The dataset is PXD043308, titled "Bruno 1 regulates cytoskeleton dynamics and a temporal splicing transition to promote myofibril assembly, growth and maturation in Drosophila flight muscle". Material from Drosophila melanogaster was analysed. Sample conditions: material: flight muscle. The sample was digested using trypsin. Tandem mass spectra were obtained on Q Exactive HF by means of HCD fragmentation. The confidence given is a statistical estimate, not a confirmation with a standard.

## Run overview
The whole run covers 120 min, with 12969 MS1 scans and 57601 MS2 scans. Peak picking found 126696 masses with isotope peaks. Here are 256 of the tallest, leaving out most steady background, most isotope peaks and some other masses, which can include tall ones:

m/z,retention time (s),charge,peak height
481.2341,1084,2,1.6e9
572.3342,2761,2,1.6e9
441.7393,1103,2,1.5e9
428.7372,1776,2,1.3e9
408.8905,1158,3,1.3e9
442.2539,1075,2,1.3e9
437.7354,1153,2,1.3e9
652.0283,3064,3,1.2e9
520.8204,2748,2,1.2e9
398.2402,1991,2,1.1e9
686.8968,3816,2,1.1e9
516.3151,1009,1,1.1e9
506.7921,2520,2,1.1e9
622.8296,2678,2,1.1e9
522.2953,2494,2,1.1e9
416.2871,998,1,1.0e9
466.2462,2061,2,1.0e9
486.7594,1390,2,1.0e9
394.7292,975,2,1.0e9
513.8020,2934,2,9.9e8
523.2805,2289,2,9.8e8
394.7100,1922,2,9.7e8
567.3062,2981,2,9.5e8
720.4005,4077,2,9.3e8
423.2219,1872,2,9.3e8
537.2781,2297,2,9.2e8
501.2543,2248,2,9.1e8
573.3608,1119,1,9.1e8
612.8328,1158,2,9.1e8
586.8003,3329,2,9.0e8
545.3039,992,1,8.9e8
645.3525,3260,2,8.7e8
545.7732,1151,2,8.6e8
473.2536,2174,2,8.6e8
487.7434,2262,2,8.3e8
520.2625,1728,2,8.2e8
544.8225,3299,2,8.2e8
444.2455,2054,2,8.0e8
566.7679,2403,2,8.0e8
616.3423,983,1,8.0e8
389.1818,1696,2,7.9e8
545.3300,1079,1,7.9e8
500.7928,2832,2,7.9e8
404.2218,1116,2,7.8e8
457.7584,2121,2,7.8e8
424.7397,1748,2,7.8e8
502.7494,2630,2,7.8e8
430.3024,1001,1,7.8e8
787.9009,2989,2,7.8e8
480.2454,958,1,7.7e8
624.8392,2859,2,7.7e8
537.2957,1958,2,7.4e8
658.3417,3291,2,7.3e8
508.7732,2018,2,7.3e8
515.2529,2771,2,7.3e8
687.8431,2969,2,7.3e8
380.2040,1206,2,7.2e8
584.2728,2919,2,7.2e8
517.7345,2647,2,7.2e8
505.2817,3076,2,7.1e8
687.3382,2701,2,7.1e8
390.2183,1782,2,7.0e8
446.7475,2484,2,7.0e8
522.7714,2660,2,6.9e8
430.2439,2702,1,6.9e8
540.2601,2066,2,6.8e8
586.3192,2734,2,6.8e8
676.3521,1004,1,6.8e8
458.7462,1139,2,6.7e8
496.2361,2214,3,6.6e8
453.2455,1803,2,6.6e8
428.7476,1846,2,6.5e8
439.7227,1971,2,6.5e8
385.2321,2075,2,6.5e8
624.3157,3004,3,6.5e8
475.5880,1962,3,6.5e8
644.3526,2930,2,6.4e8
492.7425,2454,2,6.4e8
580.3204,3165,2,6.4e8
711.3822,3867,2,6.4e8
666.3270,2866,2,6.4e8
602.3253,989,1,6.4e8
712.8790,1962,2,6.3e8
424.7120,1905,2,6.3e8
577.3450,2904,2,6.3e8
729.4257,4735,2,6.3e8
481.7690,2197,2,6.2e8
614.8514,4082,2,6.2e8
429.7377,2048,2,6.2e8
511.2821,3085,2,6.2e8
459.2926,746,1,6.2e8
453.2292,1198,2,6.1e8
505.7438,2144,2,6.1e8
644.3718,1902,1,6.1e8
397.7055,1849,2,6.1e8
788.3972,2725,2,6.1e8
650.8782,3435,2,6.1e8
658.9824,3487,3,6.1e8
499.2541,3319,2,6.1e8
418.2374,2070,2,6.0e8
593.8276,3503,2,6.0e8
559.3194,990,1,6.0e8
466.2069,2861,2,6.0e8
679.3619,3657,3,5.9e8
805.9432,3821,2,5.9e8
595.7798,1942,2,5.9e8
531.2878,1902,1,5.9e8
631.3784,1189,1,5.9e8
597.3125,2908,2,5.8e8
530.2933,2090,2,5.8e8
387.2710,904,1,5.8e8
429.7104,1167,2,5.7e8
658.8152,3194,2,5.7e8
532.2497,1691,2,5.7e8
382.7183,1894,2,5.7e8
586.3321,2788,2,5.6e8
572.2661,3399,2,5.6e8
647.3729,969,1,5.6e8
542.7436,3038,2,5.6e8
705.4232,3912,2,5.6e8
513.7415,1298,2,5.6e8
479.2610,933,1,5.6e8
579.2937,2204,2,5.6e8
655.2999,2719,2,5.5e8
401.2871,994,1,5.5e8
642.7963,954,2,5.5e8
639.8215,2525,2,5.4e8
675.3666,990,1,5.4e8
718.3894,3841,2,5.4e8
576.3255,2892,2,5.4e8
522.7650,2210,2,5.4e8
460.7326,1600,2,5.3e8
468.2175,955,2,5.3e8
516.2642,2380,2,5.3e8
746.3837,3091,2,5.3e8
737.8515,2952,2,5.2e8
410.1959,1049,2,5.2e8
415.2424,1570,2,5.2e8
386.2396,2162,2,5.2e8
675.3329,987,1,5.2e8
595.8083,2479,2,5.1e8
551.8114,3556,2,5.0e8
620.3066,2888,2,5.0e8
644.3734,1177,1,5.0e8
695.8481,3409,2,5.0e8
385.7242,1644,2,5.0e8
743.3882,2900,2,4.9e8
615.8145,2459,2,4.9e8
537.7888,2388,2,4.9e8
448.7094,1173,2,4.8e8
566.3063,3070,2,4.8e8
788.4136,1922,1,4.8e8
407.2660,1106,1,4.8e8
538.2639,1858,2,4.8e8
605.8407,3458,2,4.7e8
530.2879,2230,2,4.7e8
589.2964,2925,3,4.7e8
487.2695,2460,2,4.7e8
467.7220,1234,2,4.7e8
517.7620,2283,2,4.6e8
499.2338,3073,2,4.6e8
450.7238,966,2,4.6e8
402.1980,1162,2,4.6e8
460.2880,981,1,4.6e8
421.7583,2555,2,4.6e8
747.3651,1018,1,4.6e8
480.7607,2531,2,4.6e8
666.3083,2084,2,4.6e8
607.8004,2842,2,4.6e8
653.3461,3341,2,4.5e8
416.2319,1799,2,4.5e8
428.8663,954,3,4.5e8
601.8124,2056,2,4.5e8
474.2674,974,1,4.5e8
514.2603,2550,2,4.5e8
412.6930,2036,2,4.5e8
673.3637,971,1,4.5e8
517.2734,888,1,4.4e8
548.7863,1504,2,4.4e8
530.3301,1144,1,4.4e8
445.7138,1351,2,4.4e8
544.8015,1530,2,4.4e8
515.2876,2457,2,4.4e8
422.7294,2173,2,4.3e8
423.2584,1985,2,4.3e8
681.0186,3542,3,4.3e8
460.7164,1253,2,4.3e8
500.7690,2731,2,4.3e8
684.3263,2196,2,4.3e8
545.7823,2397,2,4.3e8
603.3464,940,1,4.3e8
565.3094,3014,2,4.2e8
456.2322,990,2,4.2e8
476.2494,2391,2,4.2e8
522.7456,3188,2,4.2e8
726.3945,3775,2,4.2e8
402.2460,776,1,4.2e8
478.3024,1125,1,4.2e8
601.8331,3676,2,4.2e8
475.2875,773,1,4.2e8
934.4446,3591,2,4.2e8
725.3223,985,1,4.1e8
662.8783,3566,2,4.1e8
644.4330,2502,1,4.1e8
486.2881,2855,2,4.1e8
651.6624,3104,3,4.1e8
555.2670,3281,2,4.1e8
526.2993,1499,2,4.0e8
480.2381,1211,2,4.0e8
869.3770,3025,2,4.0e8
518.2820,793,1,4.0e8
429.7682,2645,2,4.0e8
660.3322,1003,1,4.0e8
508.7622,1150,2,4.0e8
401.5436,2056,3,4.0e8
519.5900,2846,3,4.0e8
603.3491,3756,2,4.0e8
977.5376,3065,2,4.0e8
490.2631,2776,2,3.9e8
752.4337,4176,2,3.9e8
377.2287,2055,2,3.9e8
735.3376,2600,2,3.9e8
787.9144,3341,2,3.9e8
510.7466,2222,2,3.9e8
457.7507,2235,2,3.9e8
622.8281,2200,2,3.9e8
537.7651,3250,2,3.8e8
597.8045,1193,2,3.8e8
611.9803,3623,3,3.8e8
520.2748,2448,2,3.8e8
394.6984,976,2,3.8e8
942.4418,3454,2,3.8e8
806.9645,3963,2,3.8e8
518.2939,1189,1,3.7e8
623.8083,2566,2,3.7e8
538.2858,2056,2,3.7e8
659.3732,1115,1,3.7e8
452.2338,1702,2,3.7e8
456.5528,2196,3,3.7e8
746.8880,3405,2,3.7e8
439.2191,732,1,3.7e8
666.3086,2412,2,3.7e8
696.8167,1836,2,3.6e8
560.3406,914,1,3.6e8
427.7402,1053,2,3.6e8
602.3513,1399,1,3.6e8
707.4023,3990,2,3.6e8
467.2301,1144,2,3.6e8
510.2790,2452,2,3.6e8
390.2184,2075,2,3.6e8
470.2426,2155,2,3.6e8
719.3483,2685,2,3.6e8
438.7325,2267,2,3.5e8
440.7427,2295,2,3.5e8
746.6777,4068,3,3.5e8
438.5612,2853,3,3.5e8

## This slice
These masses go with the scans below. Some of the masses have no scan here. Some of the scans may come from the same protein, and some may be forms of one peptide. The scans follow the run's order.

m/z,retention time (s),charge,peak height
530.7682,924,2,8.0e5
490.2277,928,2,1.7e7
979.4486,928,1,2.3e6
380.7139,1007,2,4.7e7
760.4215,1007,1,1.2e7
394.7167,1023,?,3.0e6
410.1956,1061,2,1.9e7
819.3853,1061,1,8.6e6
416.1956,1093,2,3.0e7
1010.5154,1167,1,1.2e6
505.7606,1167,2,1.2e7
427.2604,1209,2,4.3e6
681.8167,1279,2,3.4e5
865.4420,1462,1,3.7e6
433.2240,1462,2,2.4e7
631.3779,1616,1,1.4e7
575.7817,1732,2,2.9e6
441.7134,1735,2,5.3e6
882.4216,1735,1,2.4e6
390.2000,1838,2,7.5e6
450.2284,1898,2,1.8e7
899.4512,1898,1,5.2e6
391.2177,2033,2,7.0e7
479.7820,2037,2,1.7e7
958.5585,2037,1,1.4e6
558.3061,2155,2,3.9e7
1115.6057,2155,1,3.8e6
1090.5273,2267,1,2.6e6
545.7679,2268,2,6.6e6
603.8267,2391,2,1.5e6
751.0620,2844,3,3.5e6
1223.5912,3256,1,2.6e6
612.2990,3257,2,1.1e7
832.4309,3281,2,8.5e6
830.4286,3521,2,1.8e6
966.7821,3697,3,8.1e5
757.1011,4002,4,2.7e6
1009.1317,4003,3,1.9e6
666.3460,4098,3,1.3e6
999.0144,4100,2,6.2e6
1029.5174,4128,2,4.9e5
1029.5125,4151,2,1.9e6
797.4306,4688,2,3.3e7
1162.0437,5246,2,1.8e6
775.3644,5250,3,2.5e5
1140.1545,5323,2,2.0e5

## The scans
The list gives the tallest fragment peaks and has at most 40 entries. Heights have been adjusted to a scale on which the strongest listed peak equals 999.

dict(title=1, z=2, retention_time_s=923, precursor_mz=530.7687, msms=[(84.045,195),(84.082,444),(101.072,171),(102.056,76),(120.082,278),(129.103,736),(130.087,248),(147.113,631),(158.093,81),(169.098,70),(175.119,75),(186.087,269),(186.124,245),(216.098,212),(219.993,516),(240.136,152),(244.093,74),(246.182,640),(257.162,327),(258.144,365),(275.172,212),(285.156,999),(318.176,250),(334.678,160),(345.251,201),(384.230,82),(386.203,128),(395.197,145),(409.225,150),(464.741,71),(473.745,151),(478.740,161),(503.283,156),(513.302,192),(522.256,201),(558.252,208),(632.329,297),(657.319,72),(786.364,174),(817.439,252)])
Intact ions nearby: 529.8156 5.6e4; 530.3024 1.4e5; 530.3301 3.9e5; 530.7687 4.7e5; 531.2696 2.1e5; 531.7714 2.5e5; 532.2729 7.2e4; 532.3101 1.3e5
Peptide: NEK(+57.02)EVEQK - fair, 75% or another sequence or form - speculative, 25%
Protein: Bent, isoform I (bt, L0MN91), if the peptide is right
Ion assignments: y(1)-H2O = 129.103, y(1) = 147.113, K-NH3 immonium = 84.082, y(2)-NH3 = 258.144, y(2)-H2O = 257.162, y(5) = 632.329, y(6) = 817.439, y(1)-NH3 = 130.087, y(2) = 275.172, a(2) = 216.098, b(4) = 558.252, parent-NH3(2+) = 522.256, E-H2O immonium = 84.045, b(6) = 786.364, Q immonium = 101.072, y(4) = 503.283, y(7)(2+) = 473.745, y(6)(2+) = 409.225, y(3)-H2O = 386.203, E immonium = 102.056, b(2) = 244.093, b(5) = 657.319, y(7)-H2O(2+) = 464.741

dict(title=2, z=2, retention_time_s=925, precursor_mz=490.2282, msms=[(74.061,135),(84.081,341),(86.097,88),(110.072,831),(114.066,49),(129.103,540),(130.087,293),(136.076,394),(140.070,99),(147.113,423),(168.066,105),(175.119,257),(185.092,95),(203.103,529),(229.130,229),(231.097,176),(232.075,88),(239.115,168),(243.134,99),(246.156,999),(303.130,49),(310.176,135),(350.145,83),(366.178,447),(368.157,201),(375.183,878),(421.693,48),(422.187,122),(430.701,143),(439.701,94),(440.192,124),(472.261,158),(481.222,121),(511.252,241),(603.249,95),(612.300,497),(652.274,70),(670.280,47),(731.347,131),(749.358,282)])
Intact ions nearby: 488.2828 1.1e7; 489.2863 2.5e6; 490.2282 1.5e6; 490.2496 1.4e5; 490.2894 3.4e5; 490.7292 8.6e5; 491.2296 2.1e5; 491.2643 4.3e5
Peptide: TEHTSNYK - firm, 99%
Protein: Bent, isoform I (bt, L0MN91)
Ion assignments: y(6)(2+) = 375.183, H immonium = 110.072, y(1)-H2O = 129.103, a(2) = 203.103, y(5) = 612.300, y(6)-H2O(2+) = 366.178, y(1) = 147.113, Y immonium = 136.076, K-NH3 immonium = 84.081, y(1)-NH3 = 130.087, y(6) = 749.358, y(4) = 511.252, b(3) = 368.157, b(2) = 231.097, HT internal = 239.115, y(7)-H2O(2+) = 430.701, y(2) = 310.176, a(1) = 74.061, y(6)-H2O = 731.347, HTSN internal = 440.192, parent-H2O(2+) = 481.222, y(7)(2+) = 439.701, b(3)-H2O = 350.145, b(6)-H2O = 652.274, TSN internal = 303.130, b(6) = 670.280

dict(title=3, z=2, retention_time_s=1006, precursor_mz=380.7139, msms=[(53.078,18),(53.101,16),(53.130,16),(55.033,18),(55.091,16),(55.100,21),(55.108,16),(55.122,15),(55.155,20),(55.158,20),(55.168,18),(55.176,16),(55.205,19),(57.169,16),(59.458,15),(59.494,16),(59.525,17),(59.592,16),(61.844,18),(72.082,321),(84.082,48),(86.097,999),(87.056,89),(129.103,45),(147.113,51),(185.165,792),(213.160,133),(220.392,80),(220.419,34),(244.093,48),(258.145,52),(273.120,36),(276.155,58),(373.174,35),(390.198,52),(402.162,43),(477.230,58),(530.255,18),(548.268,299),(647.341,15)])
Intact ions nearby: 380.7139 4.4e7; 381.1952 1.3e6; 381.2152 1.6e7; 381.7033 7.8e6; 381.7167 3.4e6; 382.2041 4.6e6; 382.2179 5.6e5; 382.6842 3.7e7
Peptide: LVASNEK - firm, 99%
Protein: Bent, isoform I (bt, L0MN91)
Ion assignments: L/I immonium = 86.097, a(2) = 185.165, V immonium = 72.082, y(5) = 548.268, b(2) = 213.160, N immonium = 87.056, y(4) = 477.230, y(2) = 276.155, y(3) = 390.198, y(2)-H2O = 258.145, y(1) = 147.113, NE internal = 244.093, K-NH3 immonium = 84.082, y(1)-H2O = 129.103, ASNE internal = 402.162, ASN internal = 273.120, y(3)-NH3 = 373.174, y(5)-H2O = 530.255, y(6) = 647.341

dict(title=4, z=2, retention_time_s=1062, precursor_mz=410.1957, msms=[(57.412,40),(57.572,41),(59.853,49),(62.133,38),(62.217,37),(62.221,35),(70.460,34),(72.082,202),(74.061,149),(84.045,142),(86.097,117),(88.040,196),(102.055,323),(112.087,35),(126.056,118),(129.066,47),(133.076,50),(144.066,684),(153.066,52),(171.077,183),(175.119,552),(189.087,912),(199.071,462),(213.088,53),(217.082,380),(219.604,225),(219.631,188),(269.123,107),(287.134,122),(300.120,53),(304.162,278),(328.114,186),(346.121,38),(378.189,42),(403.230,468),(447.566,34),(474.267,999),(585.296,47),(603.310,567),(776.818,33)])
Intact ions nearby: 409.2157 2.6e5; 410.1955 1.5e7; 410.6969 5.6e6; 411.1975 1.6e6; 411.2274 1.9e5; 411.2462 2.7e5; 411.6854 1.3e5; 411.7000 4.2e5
Peptide: DTEAVER - firm, 98%
Protein: Bent, isoform I (bt, L0MN91)
Ion assignments: y(4) = 474.267, a(2) = 189.087, y(5) = 603.310, y(1) = 175.119, y(3) = 403.230, b(2)-H2O = 199.071, b(2) = 217.082, E immonium = 102.055, y(2) = 304.162, V immonium = 72.082, a(1) = 88.040, b(3)-H2O = 328.114, T immonium = 74.061, E-H2O immonium = 84.045, y(2)-NH3 = 287.134, y(5)-H2O = 585.296, b(3) = 346.121, R-NH3 immonium = 112.087

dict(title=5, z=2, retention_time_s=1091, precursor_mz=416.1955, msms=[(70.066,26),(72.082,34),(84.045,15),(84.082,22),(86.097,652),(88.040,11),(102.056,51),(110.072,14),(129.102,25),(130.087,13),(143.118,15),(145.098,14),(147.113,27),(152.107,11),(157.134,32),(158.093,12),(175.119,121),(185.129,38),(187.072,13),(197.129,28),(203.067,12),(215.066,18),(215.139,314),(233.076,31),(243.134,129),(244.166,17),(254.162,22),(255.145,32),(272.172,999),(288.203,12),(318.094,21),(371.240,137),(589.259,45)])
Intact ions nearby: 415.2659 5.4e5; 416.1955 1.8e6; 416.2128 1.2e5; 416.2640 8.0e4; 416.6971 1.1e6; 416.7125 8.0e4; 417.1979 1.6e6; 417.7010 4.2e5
Peptide: EIDSDPR - speculative, 30% or LESDDPR - speculative, 25% or another sequence or form - tentative, 45%
The fragments do not clearly separate these candidates.
Ion assignments for the first candidate: y(2) = 272.172, L/I immonium = 86.097, a(2) = 215.139, b(2) = 243.134, y(1) = 175.119, a(1) = 102.056, y(5) = 589.259, y(2)-NH3 = 255.145, P immonium = 70.066, y(2)-H2O = 254.162, DSD internal = 318.094, E-H2O immonium = 84.045, DS internal = 203.067, y(1)-NH3 = 158.093, D immonium = 88.040

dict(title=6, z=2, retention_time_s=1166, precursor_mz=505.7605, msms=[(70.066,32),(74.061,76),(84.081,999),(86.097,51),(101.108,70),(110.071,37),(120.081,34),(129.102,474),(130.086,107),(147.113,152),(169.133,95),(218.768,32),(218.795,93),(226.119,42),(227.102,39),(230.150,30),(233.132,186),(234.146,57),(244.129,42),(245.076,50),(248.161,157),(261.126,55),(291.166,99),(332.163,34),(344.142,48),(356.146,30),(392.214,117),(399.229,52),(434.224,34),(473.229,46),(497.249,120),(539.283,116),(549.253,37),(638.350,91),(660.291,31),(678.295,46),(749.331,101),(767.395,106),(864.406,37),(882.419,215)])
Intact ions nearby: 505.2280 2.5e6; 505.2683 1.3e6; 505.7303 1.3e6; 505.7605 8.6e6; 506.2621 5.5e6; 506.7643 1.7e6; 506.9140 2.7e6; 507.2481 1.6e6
Peptide: KDEVFTGSK - firm, 99%
Protein: Bent, isoform I (bt, L0MN91)
Ion assignments: K-NH3 immonium = 84.081, y(1)-H2O = 129.102, y(8) = 882.419, y(1) = 147.113, parent-NH3(2+) = 497.249, y(4) = 392.214, y(5) = 539.283, y(1)-NH3 = 130.086, y(7) = 767.395, y(3) = 291.166, y(6) = 638.350, T immonium = 74.061, a(1) = 101.108, y(2) = 234.146, DEV internal = 344.142, b(2)-H2O = 226.119, b(2) = 244.129, b(2)-NH3 = 227.102, b(8) = 864.406, F immonium = 120.081, b(3)-NH3 = 356.146
Further peaks fit a co-eluting peptide: M(+15.99)LAEDADTK [z=2] - y(2) = 248.161, b(2) = 261.126, b(3) = 332.163, y(4) = 434.224, y(5) = 549.253, y(6) = 678.295, y(7) = 749.331

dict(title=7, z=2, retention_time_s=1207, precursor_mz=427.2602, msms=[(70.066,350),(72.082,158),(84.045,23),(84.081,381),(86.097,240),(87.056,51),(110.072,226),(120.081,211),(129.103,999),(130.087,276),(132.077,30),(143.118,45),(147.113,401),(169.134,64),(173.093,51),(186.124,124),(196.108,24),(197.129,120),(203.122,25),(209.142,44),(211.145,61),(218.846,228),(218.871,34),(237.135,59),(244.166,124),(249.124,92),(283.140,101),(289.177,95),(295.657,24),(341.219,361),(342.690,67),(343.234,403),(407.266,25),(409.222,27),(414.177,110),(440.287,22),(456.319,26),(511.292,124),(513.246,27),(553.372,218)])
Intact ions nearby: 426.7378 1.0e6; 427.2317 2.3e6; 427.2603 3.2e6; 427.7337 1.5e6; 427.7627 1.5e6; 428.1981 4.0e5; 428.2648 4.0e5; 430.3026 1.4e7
Peptide: DGKPLPVK - firm, 98%
Protein: Bent, isoform I (bt, L0MN91)
Ion assignments: y(1)-H2O = 129.103, y(3) = 343.234, y(1) = 147.113, K-NH3 immonium = 84.081, P immonium = 70.066, y(1)-NH3 = 130.087, L/I immonium = 86.097, y(5) = 553.372, V immonium = 72.082, b(5) = 511.292, b(3)-H2O = 283.140, y(4) = 456.319, PLPV internal = 407.266
Further peaks fit a co-eluting peptide: FEHVPPK [z=2] - y(2) = 244.166, y(3) = 341.219, b(3) = 414.177, y(4) = 440.287, b(4) = 513.246

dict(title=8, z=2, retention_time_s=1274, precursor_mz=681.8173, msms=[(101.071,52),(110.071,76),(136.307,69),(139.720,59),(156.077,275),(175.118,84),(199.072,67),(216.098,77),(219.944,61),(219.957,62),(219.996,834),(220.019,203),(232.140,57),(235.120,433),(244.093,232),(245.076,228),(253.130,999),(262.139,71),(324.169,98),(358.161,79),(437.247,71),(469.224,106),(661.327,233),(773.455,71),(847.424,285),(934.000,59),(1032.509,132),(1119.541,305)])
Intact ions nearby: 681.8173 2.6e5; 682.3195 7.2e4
Peptide: NESGQSVAQTEGR - firm, 99%
Protein: Bent, isoform I (bt, L0MN91)
Ion assignments: y(11) = 1119.541, y(8) = 847.424, y(6) = 661.327, b(2) = 244.093, y(10) = 1032.509, y(1) = 175.118, a(2) = 216.098, y(2) = 232.140, Q immonium = 101.071

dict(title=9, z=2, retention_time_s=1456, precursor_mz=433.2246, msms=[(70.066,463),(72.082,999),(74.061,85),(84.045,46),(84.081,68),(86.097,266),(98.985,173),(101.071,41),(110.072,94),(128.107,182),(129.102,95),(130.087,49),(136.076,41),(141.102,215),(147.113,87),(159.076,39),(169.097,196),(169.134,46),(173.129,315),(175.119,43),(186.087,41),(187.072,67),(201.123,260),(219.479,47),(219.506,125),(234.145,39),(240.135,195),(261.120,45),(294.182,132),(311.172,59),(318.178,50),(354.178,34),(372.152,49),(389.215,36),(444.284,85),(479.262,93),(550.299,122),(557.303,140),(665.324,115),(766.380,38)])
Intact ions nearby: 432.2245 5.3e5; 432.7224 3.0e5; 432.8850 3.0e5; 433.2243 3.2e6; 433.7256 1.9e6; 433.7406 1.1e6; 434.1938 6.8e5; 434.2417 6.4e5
Peptide: VTDAGQFK - firm, 99%
Protein: Bent, isoform I (bt, L0MN91)
Ion assignments: V immonium = 72.082, a(2) = 173.129, b(2) = 201.123, y(4)(2+) = 240.135, y(2) = 294.182, y(5) = 550.299, y(6) = 665.324, y(1)-H2O = 129.102, y(4) = 479.262, y(1) = 147.113, T immonium = 74.061, K-NH3 immonium = 84.081, DA internal = 187.072, y(1)-NH3 = 130.087, DAGQ internal = 372.152, Q-NH3 immonium = 84.045, Q immonium = 101.071, GQ internal = 186.087, DA-CO internal = 159.076, y(7) = 766.380

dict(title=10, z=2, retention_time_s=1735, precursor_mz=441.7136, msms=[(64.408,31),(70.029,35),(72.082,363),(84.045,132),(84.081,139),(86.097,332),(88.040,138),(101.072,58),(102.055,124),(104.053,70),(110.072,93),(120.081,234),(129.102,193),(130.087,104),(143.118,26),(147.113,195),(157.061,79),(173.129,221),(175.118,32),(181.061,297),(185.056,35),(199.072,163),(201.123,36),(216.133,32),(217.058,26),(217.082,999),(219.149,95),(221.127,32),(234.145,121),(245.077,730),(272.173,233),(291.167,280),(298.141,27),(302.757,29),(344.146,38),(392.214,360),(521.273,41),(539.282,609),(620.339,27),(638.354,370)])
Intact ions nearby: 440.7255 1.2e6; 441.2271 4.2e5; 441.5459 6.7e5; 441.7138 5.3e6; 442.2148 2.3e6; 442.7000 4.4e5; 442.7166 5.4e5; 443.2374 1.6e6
Compared with scan 6, this peptide measures about 128.09 Da lighter. Recurring here: scan 6's y(1), y(2), y(3), y(4), y(5) and y(6).
Peptide: DEVFTGSK - firm, 99%
Protein: Bent, isoform I (bt, L0MN91)
Ion assignments: a(2) = 217.082, b(2) = 245.077, y(5) = 539.282, y(6) = 638.354, V immonium = 72.082, y(4) = 392.214, y(3) = 291.167, F immonium = 120.081, y(1) = 147.113, y(1)-H2O = 129.102, K-NH3 immonium = 84.081, a(1) = 88.040, E-H2O immonium = 84.045, E immonium = 102.055, y(2) = 234.145, y(1)-NH3 = 130.087, y(5)-H2O = 521.273, b(3) = 344.146, y(2)-H2O = 216.133, y(6)-H2O = 620.339

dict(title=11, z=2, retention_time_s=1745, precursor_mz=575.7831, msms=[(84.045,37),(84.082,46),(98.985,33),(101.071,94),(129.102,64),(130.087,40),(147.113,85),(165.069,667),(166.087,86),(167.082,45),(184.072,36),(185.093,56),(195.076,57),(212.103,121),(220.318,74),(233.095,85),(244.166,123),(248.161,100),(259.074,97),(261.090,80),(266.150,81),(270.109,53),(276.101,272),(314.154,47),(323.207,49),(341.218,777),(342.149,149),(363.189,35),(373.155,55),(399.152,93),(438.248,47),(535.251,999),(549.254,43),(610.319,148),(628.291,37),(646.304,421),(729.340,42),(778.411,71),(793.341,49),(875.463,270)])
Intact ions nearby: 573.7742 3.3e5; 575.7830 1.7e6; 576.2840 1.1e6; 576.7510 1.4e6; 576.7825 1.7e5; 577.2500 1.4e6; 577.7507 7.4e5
Peptide: M(+15.99)QPPAPGDPPK - firm, 99%
Protein: Bent, isoform I (bt, L0MN91)
Ion assignments: PPAPGD internal = 535.251, y(3) = 341.218, b(2) = 276.101, y(9) = 875.463, y(6) = 610.319, y(2) = 244.166, b(2)-CH4SO = 212.103, b(2)-NH3 = 259.074, Q immonium = 101.071, y(1) = 147.113, PPA internal = 266.150, y(8) = 778.411, y(1)-H2O = 129.102, b(3) = 373.155, PGD internal = 270.109, y(3)-H2O = 323.207, K-NH3 immonium = 84.082, y(1)-NH3 = 130.087, Q-NH3 immonium = 84.045
Further peaks fit a co-eluting peptide: EMVM(+15.99)PGEDTK [z=2] - y(2) = 248.161, b(2) = 261.090, y(3) = 363.189, y(5) = 549.254, y(6) = 646.304, y(7) = 793.341

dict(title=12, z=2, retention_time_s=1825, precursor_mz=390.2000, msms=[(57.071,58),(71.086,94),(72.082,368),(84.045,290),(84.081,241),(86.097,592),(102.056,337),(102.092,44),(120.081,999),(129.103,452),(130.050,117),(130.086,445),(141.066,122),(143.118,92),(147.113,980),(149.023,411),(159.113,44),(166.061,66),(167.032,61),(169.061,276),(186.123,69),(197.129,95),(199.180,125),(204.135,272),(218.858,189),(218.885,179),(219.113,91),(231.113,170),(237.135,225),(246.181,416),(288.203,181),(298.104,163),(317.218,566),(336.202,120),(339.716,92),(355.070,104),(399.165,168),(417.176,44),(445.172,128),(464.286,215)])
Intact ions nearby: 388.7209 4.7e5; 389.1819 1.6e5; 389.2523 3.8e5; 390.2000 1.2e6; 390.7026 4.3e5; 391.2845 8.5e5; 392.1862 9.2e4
Peptide: EGEFAVK - firm, 98%
Protein: Bent, isoform I (bt, L0MN91)
Ion assignments: F immonium = 120.081, y(1) = 147.113, y(3) = 317.218, y(1)-H2O = 129.103, y(1)-NH3 = 130.086, y(2) = 246.181, V immonium = 72.082, a(1) = 102.056, E-H2O immonium = 84.045, b(2)-H2O = 169.061, K-NH3 immonium = 84.081, y(4) = 464.286, b(3)-H2O = 298.104, b(4)-H2O = 445.172, FA internal = 219.113

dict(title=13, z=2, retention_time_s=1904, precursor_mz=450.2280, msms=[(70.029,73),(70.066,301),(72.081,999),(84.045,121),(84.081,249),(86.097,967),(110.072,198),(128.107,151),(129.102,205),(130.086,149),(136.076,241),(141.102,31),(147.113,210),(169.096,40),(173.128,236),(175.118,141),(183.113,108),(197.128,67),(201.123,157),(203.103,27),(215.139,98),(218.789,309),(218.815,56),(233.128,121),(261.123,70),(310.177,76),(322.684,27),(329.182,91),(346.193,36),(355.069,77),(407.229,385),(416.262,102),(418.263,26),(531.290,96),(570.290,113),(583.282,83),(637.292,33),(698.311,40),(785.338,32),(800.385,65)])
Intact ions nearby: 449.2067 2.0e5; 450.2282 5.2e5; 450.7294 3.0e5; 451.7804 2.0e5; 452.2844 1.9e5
Peptide: VTEYPYK - firm, 99%
Protein: Bent, isoform I (bt, L0MN91)
Ion assignments: V immonium = 72.081, y(3) = 407.229, P immonium = 70.066, K-NH3 immonium = 84.081, Y immonium = 136.076, a(2) = 173.128, y(1) = 147.113, y(1)-H2O = 129.102, b(2) = 201.123, y(1)-NH3 = 130.086, E-H2O immonium = 84.045, YP-CO internal = 233.128, y(4) = 570.290, b(2)-H2O = 183.113, y(2) = 310.177, YP internal = 261.123, y(6) = 800.385

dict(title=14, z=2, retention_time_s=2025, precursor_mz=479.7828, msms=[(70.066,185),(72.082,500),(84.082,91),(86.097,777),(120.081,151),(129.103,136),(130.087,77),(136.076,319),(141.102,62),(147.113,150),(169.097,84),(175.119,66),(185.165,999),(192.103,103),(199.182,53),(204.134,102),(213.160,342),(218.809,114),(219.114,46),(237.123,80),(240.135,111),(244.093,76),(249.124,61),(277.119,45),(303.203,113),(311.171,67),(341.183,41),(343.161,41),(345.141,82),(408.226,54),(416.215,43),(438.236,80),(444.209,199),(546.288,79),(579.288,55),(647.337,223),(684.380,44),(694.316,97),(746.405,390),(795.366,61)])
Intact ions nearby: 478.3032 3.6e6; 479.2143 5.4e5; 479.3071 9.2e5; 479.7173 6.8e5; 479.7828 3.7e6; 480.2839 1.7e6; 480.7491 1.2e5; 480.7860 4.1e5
Peptide: VIVTNEVGK - firm, 99%
Protein: Bent, isoform I (bt, L0MN91)
Ion assignments: a(2) = 185.165, L/I immonium = 86.097, V immonium = 72.082, y(7) = 746.405, b(2) = 213.160, y(6) = 647.337, VTNE internal = 444.209, y(1) = 147.113, y(1)-H2O = 129.103, y(3) = 303.203, y(2) = 204.134, K-NH3 immonium = 84.082, TNE internal = 345.141, y(5) = 546.288, y(1)-NH3 = 130.087, NE internal = 244.093, NEV internal = 343.161

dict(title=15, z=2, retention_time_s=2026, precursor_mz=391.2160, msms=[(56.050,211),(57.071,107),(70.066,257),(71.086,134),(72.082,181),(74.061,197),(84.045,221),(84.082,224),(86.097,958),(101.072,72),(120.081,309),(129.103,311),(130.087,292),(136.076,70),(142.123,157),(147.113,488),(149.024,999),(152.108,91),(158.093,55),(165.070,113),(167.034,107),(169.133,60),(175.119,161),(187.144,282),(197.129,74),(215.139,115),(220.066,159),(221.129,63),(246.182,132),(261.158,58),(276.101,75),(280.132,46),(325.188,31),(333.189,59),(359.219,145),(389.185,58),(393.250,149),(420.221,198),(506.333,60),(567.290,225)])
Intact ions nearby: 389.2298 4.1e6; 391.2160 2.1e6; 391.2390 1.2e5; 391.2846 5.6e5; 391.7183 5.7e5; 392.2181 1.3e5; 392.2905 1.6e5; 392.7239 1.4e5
Peptide: LTFSSAR - fair, 80% or another sequence or form - speculative, 20%
Protein: Bent, isoform I (bt, L0MN91), if the peptide is right
Ion assignments: L/I immonium = 86.097, F immonium = 120.081, a(2) = 187.144, y(5) = 567.290, y(4) = 420.221, T immonium = 74.061, y(1) = 175.119, b(2) = 215.139, b(2)-H2O = 197.129, y(3) = 333.189, y(1)-NH3 = 158.093

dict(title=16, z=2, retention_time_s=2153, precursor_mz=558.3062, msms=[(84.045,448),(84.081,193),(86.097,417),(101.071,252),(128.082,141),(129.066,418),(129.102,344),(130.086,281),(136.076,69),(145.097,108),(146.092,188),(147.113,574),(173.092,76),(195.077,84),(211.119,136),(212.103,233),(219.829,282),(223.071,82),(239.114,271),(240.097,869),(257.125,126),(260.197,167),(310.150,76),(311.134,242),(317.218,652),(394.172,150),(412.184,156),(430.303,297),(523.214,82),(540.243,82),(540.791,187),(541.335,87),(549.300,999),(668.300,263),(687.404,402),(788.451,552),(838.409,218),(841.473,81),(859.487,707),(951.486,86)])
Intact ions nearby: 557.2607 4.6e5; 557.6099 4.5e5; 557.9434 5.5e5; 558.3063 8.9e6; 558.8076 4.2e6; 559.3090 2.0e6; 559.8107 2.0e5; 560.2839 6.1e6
Peptide: QQATEQIGLK - firm, 99%
Protein: Bent, isoform I (bt, L0MN91)
Ion assignments: parent-H2O(2+) = 549.300, b(2)-NH3 = 240.097, y(8) = 859.487, y(3) = 317.218, y(1) = 147.113, y(7) = 788.451, E-H2O immonium = 84.045, L/I immonium = 86.097, y(6) = 687.404, y(1)-H2O = 129.102, y(4) = 430.303, y(1)-NH3 = 130.086, b(2)-H2O = 239.114, b(6)-H2O = 668.300, a(1) = 101.071, b(3)-NH3 = 311.134, b(8)-H2O = 838.409, K-NH3 immonium = 84.081, y(2) = 260.197, b(4)-NH3 = 412.184, b(2) = 257.125, AT-CO internal = 145.097, y(5)-NH3 = 541.335, b(9)-H2O = 951.486, b(5)-H2O = 540.243, y(8)-H2O = 841.473, AT internal = 173.092, b(3)-H2O = 310.150

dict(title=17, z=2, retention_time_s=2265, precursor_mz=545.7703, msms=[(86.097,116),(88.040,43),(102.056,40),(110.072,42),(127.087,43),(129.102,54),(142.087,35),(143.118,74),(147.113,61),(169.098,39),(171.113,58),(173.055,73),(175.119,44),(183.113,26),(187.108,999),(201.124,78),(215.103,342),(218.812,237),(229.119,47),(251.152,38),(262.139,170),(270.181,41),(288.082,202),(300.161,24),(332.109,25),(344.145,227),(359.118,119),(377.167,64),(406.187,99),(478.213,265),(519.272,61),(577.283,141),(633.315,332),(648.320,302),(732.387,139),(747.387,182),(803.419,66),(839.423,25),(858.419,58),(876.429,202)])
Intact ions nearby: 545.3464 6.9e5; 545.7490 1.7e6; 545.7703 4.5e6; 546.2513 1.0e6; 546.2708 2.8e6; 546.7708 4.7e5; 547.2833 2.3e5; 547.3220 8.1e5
Peptide: DVEVAVTDDK - good, 90%
Protein: Bent, isoform I (bt, L0MN91)
Ion assignments: a(2) = 187.108, b(2) = 215.103, y(6) = 648.320, y(4) = 478.213, b(3) = 344.145, y(8) = 876.429, y(7) = 747.387, y(2) = 262.139, y(5) = 577.283, VT internal = 201.124, VA-CO internal = 143.118, y(3) = 377.167, y(1) = 147.113, y(8)-H2O = 858.419, VA internal = 171.113, y(1)-H2O = 129.102, VE internal = 229.119, a(1) = 88.040, VAV internal = 270.181, E immonium = 102.056, VT-H2O internal = 183.113, TDD internal = 332.109
Further peaks fit a co-eluting peptide: DGDAVNLAC(+57.02)R [z=2] - b(2) = 173.055, y(1) = 175.119, b(3) = 288.082, b(4) = 359.118, y(3) = 406.187, y(4) = 519.272, y(5) = 633.315, y(6) = 732.387, y(7) = 803.419

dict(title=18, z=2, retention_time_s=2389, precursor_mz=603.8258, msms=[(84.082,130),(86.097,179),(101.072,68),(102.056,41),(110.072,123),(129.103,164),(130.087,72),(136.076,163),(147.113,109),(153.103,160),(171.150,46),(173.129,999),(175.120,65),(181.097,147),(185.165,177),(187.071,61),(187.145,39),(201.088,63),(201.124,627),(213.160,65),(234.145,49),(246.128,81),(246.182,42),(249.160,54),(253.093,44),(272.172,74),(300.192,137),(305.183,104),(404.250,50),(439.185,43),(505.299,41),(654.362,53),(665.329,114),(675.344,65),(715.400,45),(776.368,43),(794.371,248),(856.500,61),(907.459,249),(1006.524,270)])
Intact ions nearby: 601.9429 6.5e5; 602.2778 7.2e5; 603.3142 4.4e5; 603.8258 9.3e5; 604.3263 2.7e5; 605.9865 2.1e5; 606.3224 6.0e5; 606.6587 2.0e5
Peptide: TVVIEC(+57.02)TVASK - firm, 99%
Protein: Bent, isoform I (bt, L0MN91)
Ion assignments: a(2) = 173.129, b(2) = 201.124, y(9) = 1006.524, y(8) = 907.459, y(7) = 794.371, L/I immonium = 86.097, VI-CO internal = 185.165, y(1)-H2O = 129.103, b(3) = 300.192, K-NH3 immonium = 84.082, y(6) = 665.329, y(1) = 147.113, y(3) = 305.183, y(1)-NH3 = 130.087, VI internal = 213.160, y(4) = 404.250, y(2) = 234.145, y(7)-H2O = 776.368, y(5) = 505.299, E immonium = 102.056

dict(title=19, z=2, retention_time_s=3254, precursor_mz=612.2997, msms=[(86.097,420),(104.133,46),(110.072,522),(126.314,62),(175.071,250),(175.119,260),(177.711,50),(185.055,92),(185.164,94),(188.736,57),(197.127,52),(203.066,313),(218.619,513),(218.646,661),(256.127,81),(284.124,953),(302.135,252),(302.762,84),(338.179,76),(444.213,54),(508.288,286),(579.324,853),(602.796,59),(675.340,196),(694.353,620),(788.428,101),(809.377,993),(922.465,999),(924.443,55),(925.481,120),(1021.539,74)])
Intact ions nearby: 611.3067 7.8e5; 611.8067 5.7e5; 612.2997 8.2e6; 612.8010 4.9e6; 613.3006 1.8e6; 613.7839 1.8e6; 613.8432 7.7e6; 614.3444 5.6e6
Peptide: DSVLDDAGLYR - firm, 99%
Protein: Bent, isoform I (bt, L0MN91)
Ion assignments: y(8) = 922.465, y(7) = 809.377, b(3)-H2O = 284.124, y(5) = 579.324, y(6) = 694.353, L/I immonium = 86.097, b(2) = 203.066, y(4) = 508.288, y(1) = 175.119, b(3) = 302.135, a(2) = 175.071, b(2)-H2O = 185.055, y(2) = 338.179, y(9) = 1021.539

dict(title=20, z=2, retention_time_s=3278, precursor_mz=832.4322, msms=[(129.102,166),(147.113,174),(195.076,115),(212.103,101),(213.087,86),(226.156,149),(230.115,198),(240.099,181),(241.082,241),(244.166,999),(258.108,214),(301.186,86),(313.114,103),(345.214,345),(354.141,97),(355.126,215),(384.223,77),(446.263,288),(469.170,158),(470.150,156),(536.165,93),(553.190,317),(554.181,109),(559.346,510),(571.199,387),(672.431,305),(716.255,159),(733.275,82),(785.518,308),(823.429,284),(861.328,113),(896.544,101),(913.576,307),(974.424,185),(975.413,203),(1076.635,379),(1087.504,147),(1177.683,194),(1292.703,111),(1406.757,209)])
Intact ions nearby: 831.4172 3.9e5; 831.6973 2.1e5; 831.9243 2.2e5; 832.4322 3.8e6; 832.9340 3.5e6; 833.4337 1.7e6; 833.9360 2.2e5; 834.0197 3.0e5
Peptide: QENDTYQLIITTPK - firm, 99%
Protein: Bent, isoform I (bt, L0MN91)
Ion assignments: y(2) = 244.166, y(5) = 559.346, b(5)-NH3 = 571.199, y(9) = 1076.635, y(3) = 345.214, y(7) = 785.518, y(8) = 913.576, y(6) = 672.431, y(4) = 446.263, parent-H2O(2+) = 823.429, b(2)-NH3 = 241.082, b(3)-NH3 = 355.126, b(2) = 258.108, y(12) = 1406.757, b(8)-NH3 = 975.413, a(2) = 230.115, y(10) = 1177.683, b(8)-H2O = 974.424, b(2)-H2O = 240.099, y(1) = 147.113, y(1)-H2O = 129.102, b(4)-H2O = 469.170, b(4)-NH3 = 470.150, y(2)-H2O = 226.156, b(9)-H2O = 1087.504, b(7)-H2O = 861.328, y(11) = 1292.703, y(8)-NH3 = 896.544, b(3)-H2O = 354.141, b(6)-H2O = 733.275

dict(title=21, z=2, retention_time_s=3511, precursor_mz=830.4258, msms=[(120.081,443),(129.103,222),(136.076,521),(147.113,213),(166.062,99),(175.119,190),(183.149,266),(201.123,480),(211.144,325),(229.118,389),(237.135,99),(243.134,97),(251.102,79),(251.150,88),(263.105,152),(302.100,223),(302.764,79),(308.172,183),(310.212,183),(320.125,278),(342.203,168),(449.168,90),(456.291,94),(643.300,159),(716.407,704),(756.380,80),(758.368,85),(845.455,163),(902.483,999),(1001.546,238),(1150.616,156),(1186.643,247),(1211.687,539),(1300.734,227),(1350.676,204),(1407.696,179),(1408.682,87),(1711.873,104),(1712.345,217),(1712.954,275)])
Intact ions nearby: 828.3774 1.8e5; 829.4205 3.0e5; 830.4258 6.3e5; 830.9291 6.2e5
Peptide: FN(+0.98)GEPIVPSESIEIK - good, 90%
Protein: Bent, isoform I (bt, L0MN91)
Ion assignments: y(8) = 902.483, y(11) = 1211.687, F immonium = 120.081, b(3) = 320.125, y(9) = 1001.546, N(+0.98)GE internal = 302.100, y(1)-H2O = 129.103, y(1) = 147.113, PIV internal = 310.212, b(2) = 263.105, b(4) = 449.168, b(7) = 758.368

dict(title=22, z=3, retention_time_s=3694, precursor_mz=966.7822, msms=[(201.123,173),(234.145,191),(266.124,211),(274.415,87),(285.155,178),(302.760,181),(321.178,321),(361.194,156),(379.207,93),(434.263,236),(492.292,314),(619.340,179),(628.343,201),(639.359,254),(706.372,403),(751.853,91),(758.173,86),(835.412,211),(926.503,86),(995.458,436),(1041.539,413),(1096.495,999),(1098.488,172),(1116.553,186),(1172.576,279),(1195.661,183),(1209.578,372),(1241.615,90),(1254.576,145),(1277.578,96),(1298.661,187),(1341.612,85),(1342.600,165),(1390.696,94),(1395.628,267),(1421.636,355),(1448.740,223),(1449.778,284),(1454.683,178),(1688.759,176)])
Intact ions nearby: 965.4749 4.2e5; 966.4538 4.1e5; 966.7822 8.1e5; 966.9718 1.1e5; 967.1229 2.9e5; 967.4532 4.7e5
Peptide: HQLIFSSLDMSNEGEITC(+57.02)ESGQLSSK at M+1 - firm, 99%
Protein: Bent, isoform I (bt, L0MN91)
Ion assignments: y(10) = 1096.495, y(9) = 995.458, b(9) = 1041.539, y(7) = 706.372, y(11) = 1209.578, y(3) = 321.178, b(4) = 492.292, b(10) = 1172.576, y(13) = 1395.628, b(5) = 639.359, y(4) = 434.263, y(8) = 835.412, b(2) = 266.124, y(2) = 234.145, y(6) = 619.340, b(15) = 1688.759, SL internal = 201.123, b(3)-H2O = 361.194, b(3) = 379.207, b(13)(2+) = 751.853, b(11)-H2O = 1241.615, b(8) = 926.503

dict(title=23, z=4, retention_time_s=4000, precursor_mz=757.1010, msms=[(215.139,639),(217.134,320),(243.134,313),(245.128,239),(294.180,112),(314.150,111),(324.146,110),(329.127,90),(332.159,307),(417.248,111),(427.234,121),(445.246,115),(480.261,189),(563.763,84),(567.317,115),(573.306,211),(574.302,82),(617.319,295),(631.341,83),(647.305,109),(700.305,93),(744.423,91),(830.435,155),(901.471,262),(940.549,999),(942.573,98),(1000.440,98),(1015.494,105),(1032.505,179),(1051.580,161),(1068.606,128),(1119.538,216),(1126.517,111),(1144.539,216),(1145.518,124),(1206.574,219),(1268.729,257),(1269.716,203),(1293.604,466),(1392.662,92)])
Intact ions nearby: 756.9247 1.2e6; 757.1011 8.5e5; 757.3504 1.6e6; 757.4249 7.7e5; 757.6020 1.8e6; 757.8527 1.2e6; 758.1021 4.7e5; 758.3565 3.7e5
Peptide: LEGFTQHETTLEC(+57.02)SVSSSMANVHWFK - good, 90%
Protein: Bent, isoform I (bt, L0MN91)
Ion assignments: a(2) = 215.139, y(11) = 1293.604, b(2) = 243.134, y(4) = 617.319, y(7) = 901.471, y(10) = 1206.574, b(10) = 1144.539, y(9) = 1119.538, y(3) = 480.261, y(8) = 1032.505, y(6) = 830.435, y(2) = 294.180, b(10)-H2O = 1126.517, HW internal = 324.146, y(11)(2+) = 647.305, y(8)-NH3 = 1015.494, y(12) = 1392.662, b(10)-H2O(2+) = 563.763

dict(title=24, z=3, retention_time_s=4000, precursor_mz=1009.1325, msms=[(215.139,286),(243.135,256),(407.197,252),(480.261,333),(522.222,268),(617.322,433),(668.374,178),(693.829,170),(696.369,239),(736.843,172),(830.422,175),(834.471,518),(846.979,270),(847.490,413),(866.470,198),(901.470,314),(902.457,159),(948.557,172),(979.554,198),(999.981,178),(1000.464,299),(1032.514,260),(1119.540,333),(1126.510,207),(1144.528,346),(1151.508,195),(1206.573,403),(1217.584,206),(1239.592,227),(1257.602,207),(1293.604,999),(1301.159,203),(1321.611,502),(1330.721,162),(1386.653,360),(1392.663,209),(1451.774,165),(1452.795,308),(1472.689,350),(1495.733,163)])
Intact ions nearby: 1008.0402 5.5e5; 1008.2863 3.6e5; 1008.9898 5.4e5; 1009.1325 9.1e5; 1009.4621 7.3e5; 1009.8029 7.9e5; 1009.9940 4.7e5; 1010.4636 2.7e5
Same neutral mass as scan 23, in a different charge state and at about the same time. The peaks in common include that scan's y(4), y(6), y(7), y(8), y(9), y(10), y(11) and y(12).
Peptide: LEGFTQHETTLEC(+57.02)SVSSSMANVHWFK - firm, 99%
Protein: Bent, isoform I (bt, L0MN91)
Ion assignments: y(11) = 1293.604, y(4) = 617.322, y(10) = 1206.573, b(12) = 1386.653, b(10) = 1144.528, y(9) = 1119.540, y(3) = 480.261, y(7) = 901.470, a(2) = 215.139, y(8) = 1032.514, b(2) = 243.135, b(7)(2+) = 407.197, b(11)-H2O = 1239.592, y(12) = 1392.663, b(10)-H2O = 1126.510, b(11) = 1257.602, y(6) = 830.422, b(12)(2+) = 693.829

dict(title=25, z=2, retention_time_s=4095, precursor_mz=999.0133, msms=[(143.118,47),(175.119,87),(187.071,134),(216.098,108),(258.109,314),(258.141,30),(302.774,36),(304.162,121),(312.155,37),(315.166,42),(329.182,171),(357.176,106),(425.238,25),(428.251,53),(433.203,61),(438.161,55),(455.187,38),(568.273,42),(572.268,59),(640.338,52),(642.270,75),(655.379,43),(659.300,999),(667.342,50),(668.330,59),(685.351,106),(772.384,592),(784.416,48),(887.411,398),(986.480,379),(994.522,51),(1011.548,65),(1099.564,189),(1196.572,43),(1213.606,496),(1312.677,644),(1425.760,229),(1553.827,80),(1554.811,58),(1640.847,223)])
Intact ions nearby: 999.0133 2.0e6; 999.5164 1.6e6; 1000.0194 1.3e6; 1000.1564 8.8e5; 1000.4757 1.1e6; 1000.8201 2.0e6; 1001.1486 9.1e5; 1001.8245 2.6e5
Peptide: GEAVSQIVNLVDIPEEER - firm, 99%
Protein: Bent, isoform I (bt, L0MN91)
Ion assignments: y(5) = 659.300, y(11) = 1312.677, y(6) = 772.384, y(10) = 1213.606, y(7) = 887.411, y(8) = 986.480, b(3) = 258.109, y(12) = 1425.760, y(14) = 1640.847, y(9) = 1099.564, a(4) = 329.182, b(2) = 187.071, y(2) = 304.162, SQ internal = 216.098, b(7) = 685.351, b(4) = 357.176, y(1) = 175.119, y(13) = 1553.827, y(5)-NH3 = 642.270, b(10) = 1011.548, y(3) = 433.203, b(6) = 572.268, b(7)-NH3 = 668.330, VSQI internal = 428.251, b(10)-NH3 = 994.522, b(7)-H2O = 667.342, b(8) = 784.416, y(10)-NH3 = 1196.572, VSQ internal = 315.166, VDIP internal = 425.238

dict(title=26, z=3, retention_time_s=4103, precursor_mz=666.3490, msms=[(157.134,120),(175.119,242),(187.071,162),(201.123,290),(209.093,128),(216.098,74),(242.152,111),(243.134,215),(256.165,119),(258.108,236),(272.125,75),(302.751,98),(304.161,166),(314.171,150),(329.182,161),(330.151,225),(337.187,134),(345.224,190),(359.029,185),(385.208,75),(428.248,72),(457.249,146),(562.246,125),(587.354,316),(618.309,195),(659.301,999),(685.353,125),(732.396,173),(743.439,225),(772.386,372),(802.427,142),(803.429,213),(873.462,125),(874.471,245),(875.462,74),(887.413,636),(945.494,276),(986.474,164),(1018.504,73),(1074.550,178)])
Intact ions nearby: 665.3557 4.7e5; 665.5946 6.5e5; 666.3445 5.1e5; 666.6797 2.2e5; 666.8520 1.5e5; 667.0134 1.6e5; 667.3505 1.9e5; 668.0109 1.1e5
Same neutral mass as scan 25, in a different charge state and at about the same time. Shared peaks include that scan's b(3), b(7), y(1), y(2), y(5), y(6), y(7) and y(8).
Peptide: GEAVSQIVNLVDIPEEER - good, 90%
Protein: Bent, isoform I (bt, L0MN91)
Ion assignments: y(5) = 659.301, y(7) = 887.413, y(6) = 772.386, y(1) = 175.119, b(3) = 258.108, y(5)(2+) = 330.151, y(2) = 304.161, y(8) = 986.474, b(2) = 187.071, SQI internal = 329.182, b(7) = 685.353, y(4) = 562.246, QI internal = 242.152, SQ internal = 216.098, VSQI internal = 428.248
Further peaks fit a co-eluting peptide: AALEAAAIAEAEAK [z=2] - b(3) = 256.165, b(4) = 385.208, y(6) = 618.309, y(8) = 802.427, y(9) = 873.462

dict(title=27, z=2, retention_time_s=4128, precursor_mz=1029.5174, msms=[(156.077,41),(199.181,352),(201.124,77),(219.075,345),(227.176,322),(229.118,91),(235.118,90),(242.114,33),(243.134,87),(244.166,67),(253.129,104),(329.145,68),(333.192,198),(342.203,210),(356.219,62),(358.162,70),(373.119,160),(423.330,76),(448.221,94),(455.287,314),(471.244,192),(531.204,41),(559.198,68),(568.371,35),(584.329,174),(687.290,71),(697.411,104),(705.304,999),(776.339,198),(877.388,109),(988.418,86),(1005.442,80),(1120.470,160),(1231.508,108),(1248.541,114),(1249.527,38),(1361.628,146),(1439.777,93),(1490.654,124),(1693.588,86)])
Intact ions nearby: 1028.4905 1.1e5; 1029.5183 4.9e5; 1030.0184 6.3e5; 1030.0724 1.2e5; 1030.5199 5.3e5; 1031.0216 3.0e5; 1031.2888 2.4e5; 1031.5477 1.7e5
Peptide: LILDIELQDQTAPC(+57.02)DWK - firm, 98%
Protein: Bent, isoform I (bt, L0MN91)
Ion assignments: y(5) = 705.304, a(2) = 199.181, b(2) = 227.176, b(4) = 455.287, ILD internal = 342.203, y(2) = 333.192, y(6) = 776.339, LDIE internal = 471.244, PC(+57.02)D internal = 373.119, y(9) = 1120.470, y(11) = 1361.628, y(12) = 1490.654, y(10) = 1248.541, y(7) = 877.388, y(10)-NH3 = 1231.508, b(6) = 697.411, y(3) = 448.221, LD internal = 229.118, IE internal = 243.134, y(8)-NH3 = 988.418, y(8) = 1005.442, LD-CO internal = 201.124, y(5)-H2O = 687.290, DIE internal = 358.162, PC(+57.02)DW internal = 559.198, IEL internal = 356.219, b(5) = 568.371

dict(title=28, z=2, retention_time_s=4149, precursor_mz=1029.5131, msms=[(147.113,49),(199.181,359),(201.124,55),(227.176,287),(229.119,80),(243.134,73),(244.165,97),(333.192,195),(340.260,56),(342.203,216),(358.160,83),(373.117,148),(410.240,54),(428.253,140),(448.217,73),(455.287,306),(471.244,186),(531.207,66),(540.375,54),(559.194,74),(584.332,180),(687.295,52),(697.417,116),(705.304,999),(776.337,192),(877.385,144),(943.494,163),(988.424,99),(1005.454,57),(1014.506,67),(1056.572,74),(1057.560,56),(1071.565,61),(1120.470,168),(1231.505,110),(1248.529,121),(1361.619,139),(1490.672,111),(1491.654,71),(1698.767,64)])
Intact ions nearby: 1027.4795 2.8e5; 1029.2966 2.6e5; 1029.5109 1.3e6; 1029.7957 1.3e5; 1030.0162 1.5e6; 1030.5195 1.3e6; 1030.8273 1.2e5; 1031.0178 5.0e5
Same precursor as scan 27 and at about the same time. Recurring here: scan 27's y(5), y(6), y(7), y(8), y(9), y(10), y(11) and y(12).
Peptide: LILDIELQDQTAPC(+57.02)DWK - firm, 99%
Protein: Bent, isoform I (bt, L0MN91)
Ion assignments: y(5) = 705.304, a(2) = 199.181, b(4) = 455.287, b(2) = 227.176, ILD internal = 342.203, y(2) = 333.192, y(6) = 776.337, LDIE internal = 471.244, y(9) = 1120.470, PC(+57.02)D internal = 373.117, y(7) = 877.385, y(11) = 1361.619, y(10) = 1248.529, b(6) = 697.417, y(12) = 1490.672, y(10)-NH3 = 1231.505, y(8)-NH3 = 988.424, DIE internal = 358.160, LD internal = 229.119, PC(+57.02)DW internal = 559.194, y(3) = 448.217, IE internal = 243.134, y(8) = 1005.454, b(3) = 340.260, LD-CO internal = 201.124, y(5)-H2O = 687.295, y(1) = 147.113

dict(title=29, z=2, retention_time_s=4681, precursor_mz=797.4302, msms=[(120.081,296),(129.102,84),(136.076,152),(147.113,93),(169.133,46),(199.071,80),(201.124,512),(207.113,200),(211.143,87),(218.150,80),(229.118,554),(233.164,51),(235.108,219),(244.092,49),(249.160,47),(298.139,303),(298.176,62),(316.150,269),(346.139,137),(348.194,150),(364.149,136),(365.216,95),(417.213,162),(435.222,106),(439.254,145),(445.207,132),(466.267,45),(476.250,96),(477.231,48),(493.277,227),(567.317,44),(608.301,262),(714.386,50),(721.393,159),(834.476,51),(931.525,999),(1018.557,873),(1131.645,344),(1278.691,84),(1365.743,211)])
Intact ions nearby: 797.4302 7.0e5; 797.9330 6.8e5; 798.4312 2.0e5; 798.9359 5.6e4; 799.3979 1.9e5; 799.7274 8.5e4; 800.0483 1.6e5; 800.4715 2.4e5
Peptide: VESFLSPLIDQFAK - firm, 99%
Protein: Bent, isoform I (bt, L0MN91)
Ion assignments: y(8) = 931.525, y(9) = 1018.557, b(2) = 229.118, a(2) = 201.124, y(10) = 1131.645, b(3)-H2O = 298.139, F immonium = 120.081, b(3) = 316.150, y(5) = 608.301, y(4) = 493.277, SF internal = 235.108, y(12) = 1365.743, SF-CO internal = 207.113, y(6) = 721.393, y(3)-NH3 = 348.194, PLID internal = 439.254, ESF-H2O internal = 346.139, ESF internal = 364.149, b(4)-H2O = 445.207, SFLS internal = 435.222, y(4)-NH3 = 476.250, y(3) = 365.216, y(1) = 147.113, PL internal = 211.143, y(11) = 1278.691, y(1)-H2O = 129.102, y(2) = 218.150, LSP internal = 298.176, y(7) = 834.476, PLIDQF internal = 714.386, DQ internal = 244.092, ESFL internal = 477.231, y(8)(2+) = 466.267, PLIDQ internal = 567.317

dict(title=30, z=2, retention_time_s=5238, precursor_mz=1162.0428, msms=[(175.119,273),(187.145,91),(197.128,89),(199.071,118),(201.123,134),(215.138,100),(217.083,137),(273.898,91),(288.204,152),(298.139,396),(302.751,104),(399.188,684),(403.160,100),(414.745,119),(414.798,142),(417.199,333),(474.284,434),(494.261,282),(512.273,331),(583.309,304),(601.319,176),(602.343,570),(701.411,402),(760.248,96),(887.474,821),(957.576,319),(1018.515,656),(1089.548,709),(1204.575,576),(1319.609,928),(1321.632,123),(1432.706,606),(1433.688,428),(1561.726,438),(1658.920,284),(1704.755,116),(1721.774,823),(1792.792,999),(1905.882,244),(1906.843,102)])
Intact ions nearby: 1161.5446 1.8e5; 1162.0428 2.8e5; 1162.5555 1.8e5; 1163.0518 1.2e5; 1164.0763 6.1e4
Peptide: DTVTLAC(+57.02)EIDDAMGEVQWLR at M+1 - firm, 99%
Protein: Bent, isoform I (bt, L0MN91)
Ion assignments: y(15) = 1792.792, y(11) = 1319.609, y(14) = 1721.774, y(7) = 887.474, y(9) = 1089.548, b(4)-H2O = 399.188, y(8) = 1018.515, y(12) = 1432.706, y(10) = 1204.575, y(4) = 602.343, y(13) = 1561.726, y(3) = 474.284, y(5) = 701.411, b(3)-H2O = 298.139, b(4) = 417.199, b(5)-H2O = 512.273, b(6)-H2O = 583.309, y(1) = 175.119, y(16) = 1905.882, b(6) = 601.319, y(2) = 288.204, b(2) = 217.083, TV internal = 201.123, b(2)-H2O = 199.071, y(14)-NH3 = 1704.755, TL internal = 215.138, TL-CO internal = 187.145, TL-H2O internal = 197.128

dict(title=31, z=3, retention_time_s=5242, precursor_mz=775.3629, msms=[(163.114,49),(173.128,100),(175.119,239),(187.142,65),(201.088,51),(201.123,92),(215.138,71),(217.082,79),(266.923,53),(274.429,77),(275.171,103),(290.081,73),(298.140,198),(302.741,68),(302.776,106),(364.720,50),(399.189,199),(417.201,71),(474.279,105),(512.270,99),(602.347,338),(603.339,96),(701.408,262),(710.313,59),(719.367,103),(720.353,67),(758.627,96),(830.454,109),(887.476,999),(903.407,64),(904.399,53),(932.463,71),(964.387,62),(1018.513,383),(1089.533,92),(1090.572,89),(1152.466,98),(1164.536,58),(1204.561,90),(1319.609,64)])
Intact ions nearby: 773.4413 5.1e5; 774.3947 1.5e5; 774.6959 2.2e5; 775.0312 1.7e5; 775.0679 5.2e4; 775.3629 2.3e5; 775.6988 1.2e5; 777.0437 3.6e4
Peptide: DTVTLAC(+57.02)EIDDAMGEVQWLR at M+2 - firm, 99%
Protein: Bent, isoform I (bt, L0MN91)
Ion assignments: y(7) = 887.476, y(8) = 1018.513, y(4) = 602.347, y(5) = 701.408, y(1) = 175.119, b(4)-H2O = 399.189, b(3)-H2O = 298.140, y(6) = 830.454, y(3) = 474.279, TV-CO internal = 173.128, b(5)-H2O = 512.270, TV internal = 201.123, y(9) = 1089.533, y(10) = 1204.561, b(2) = 217.082, C(+57.02)E internal = 290.081, b(4) = 417.201, TL internal = 215.138, TL-CO internal = 187.142, y(11) = 1319.609

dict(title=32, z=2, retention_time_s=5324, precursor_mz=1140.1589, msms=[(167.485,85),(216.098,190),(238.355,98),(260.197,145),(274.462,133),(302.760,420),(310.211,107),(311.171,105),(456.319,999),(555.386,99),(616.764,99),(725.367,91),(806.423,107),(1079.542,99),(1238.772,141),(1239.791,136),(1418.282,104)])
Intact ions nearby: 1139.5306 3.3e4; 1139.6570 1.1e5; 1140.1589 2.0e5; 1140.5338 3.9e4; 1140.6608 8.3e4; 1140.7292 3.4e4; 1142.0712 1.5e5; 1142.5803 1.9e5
Peptide: NTLGELNANLTLNIEIVPVIK at M+1 - good, 90%
Protein: Bent, isoform I (bt, L0MN91)
Ion assignments: y(4) = 456.319, b(2) = 216.098, y(2) = 260.197, y(11) = 1238.772, IVP internal = 310.211, b(3)-H2O = 311.171, y(5) = 555.386

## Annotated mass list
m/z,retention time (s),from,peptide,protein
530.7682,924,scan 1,NEK(+57.02)EVEQK (uncertain),"Bent, isoform I (L0MN91), if the peptide is right"
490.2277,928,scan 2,TEHTSNYK,"Bent, isoform I (L0MN91)"
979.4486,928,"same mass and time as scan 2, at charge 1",TEHTSNYK,"Bent, isoform I (L0MN91)"
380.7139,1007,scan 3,LVASNEK,"Bent, isoform I (L0MN91)"
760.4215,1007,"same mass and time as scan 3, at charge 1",LVASNEK,"Bent, isoform I (L0MN91)"
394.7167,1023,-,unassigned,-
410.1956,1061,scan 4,DTEAVER,"Bent, isoform I (L0MN91)"
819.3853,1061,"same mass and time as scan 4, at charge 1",DTEAVER,"Bent, isoform I (L0MN91)"
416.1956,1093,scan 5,EIDSDPR (only a guess),-
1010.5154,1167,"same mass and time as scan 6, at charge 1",KDEVFTGSK,"Bent, isoform I (L0MN91)"
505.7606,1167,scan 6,KDEVFTGSK,"Bent, isoform I (L0MN91)"
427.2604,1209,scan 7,DGKPLPVK,"Bent, isoform I (L0MN91)"
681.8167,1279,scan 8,NESGQSVAQTEGR,"Bent, isoform I (L0MN91)"
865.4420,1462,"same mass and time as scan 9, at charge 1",VTDAGQFK,"Bent, isoform I (L0MN91)"
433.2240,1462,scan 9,VTDAGQFK,"Bent, isoform I (L0MN91)"
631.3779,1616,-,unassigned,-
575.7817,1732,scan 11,M(+15.99)QPPAPGDPPK,"Bent, isoform I (L0MN91)"
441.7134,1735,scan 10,DEVFTGSK,"Bent, isoform I (L0MN91)"
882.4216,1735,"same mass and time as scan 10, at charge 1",DEVFTGSK,"Bent, isoform I (L0MN91)"
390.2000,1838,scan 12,EGEFAVK,"Bent, isoform I (L0MN91)"
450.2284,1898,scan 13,VTEYPYK,"Bent, isoform I (L0MN91)"
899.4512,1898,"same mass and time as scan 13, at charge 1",VTEYPYK,"Bent, isoform I (L0MN91)"
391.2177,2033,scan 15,LTFSSAR (uncertain),"Bent, isoform I (L0MN91), if the peptide is right"
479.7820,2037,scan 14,VIVTNEVGK,"Bent, isoform I (L0MN91)"
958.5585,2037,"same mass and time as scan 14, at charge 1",VIVTNEVGK,"Bent, isoform I (L0MN91)"
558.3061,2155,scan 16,QQATEQIGLK,"Bent, isoform I (L0MN91)"
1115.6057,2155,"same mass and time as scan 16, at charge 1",QQATEQIGLK,"Bent, isoform I (L0MN91)"
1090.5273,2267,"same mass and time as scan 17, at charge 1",DVEVAVTDDK,"Bent, isoform I (L0MN91)"
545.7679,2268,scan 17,DVEVAVTDDK,"Bent, isoform I (L0MN91)"
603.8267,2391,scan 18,TVVIEC(+57.02)TVASK,"Bent, isoform I (L0MN91)"
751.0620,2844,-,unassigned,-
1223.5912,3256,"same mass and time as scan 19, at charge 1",DSVLDDAGLYR,"Bent, isoform I (L0MN91)"
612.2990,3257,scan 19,DSVLDDAGLYR,"Bent, isoform I (L0MN91)"
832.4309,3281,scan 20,QENDTYQLIITTPK,"Bent, isoform I (L0MN91)"
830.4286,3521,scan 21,FN(+0.98)GEPIVPSESIEIK,"Bent, isoform I (L0MN91)"
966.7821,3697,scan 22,HQLIFSSLDMSNEGEITC(+57.02)ESGQLSSK at M+1,"Bent, isoform I (L0MN91)"
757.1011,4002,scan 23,LEGFTQHETTLEC(+57.02)SVSSSMANVHWFK,"Bent, isoform I (L0MN91)"
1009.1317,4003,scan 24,LEGFTQHETTLEC(+57.02)SVSSSMANVHWFK,"Bent, isoform I (L0MN91)"
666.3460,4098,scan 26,GEAVSQIVNLVDIPEEER,"Bent, isoform I (L0MN91)"
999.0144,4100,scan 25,GEAVSQIVNLVDIPEEER,"Bent, isoform I (L0MN91)"
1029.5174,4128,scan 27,LILDIELQDQTAPC(+57.02)DWK,"Bent, isoform I (L0MN91)"
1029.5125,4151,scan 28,LILDIELQDQTAPC(+57.02)DWK,"Bent, isoform I (L0MN91)"
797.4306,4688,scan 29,VESFLSPLIDQFAK,"Bent, isoform I (L0MN91)"
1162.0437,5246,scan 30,DTVTLAC(+57.02)EIDDAMGEVQWLR at M+1,"Bent, isoform I (L0MN91)"
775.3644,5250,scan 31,DTVTLAC(+57.02)EIDDAMGEVQWLR at M+2,"Bent, isoform I (L0MN91)"
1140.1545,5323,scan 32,NTLGELNANLTLNIEIVPVIK at M+1,"Bent, isoform I (L0MN91)"

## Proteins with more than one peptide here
- Scans 2, 3, 4, 6, 7, 8, 9, 10, 11, 12, 13, 14, 16, 17, 18, 19, 20, 21, 22, 23, 24, 25, 26, 27, 28, 29, 30, 31 and 32: 25 peptides of Bent, isoform I (bt, L0MN91). These scans cover residues 626-646, 659-669, 698-704, 720-744, 814-830, 872-884, 982-991, 1333-1343, 1570-1583, 1609-1617, 1622-1635, 1674-1699, 1727-1737, 1753-1759, 1773-1792, 1821-1828, 1854-1860, 1863-1894, 1901-1926 and 1977-1994 of its 8866 residues. Scans 1 and 15 may belong here too.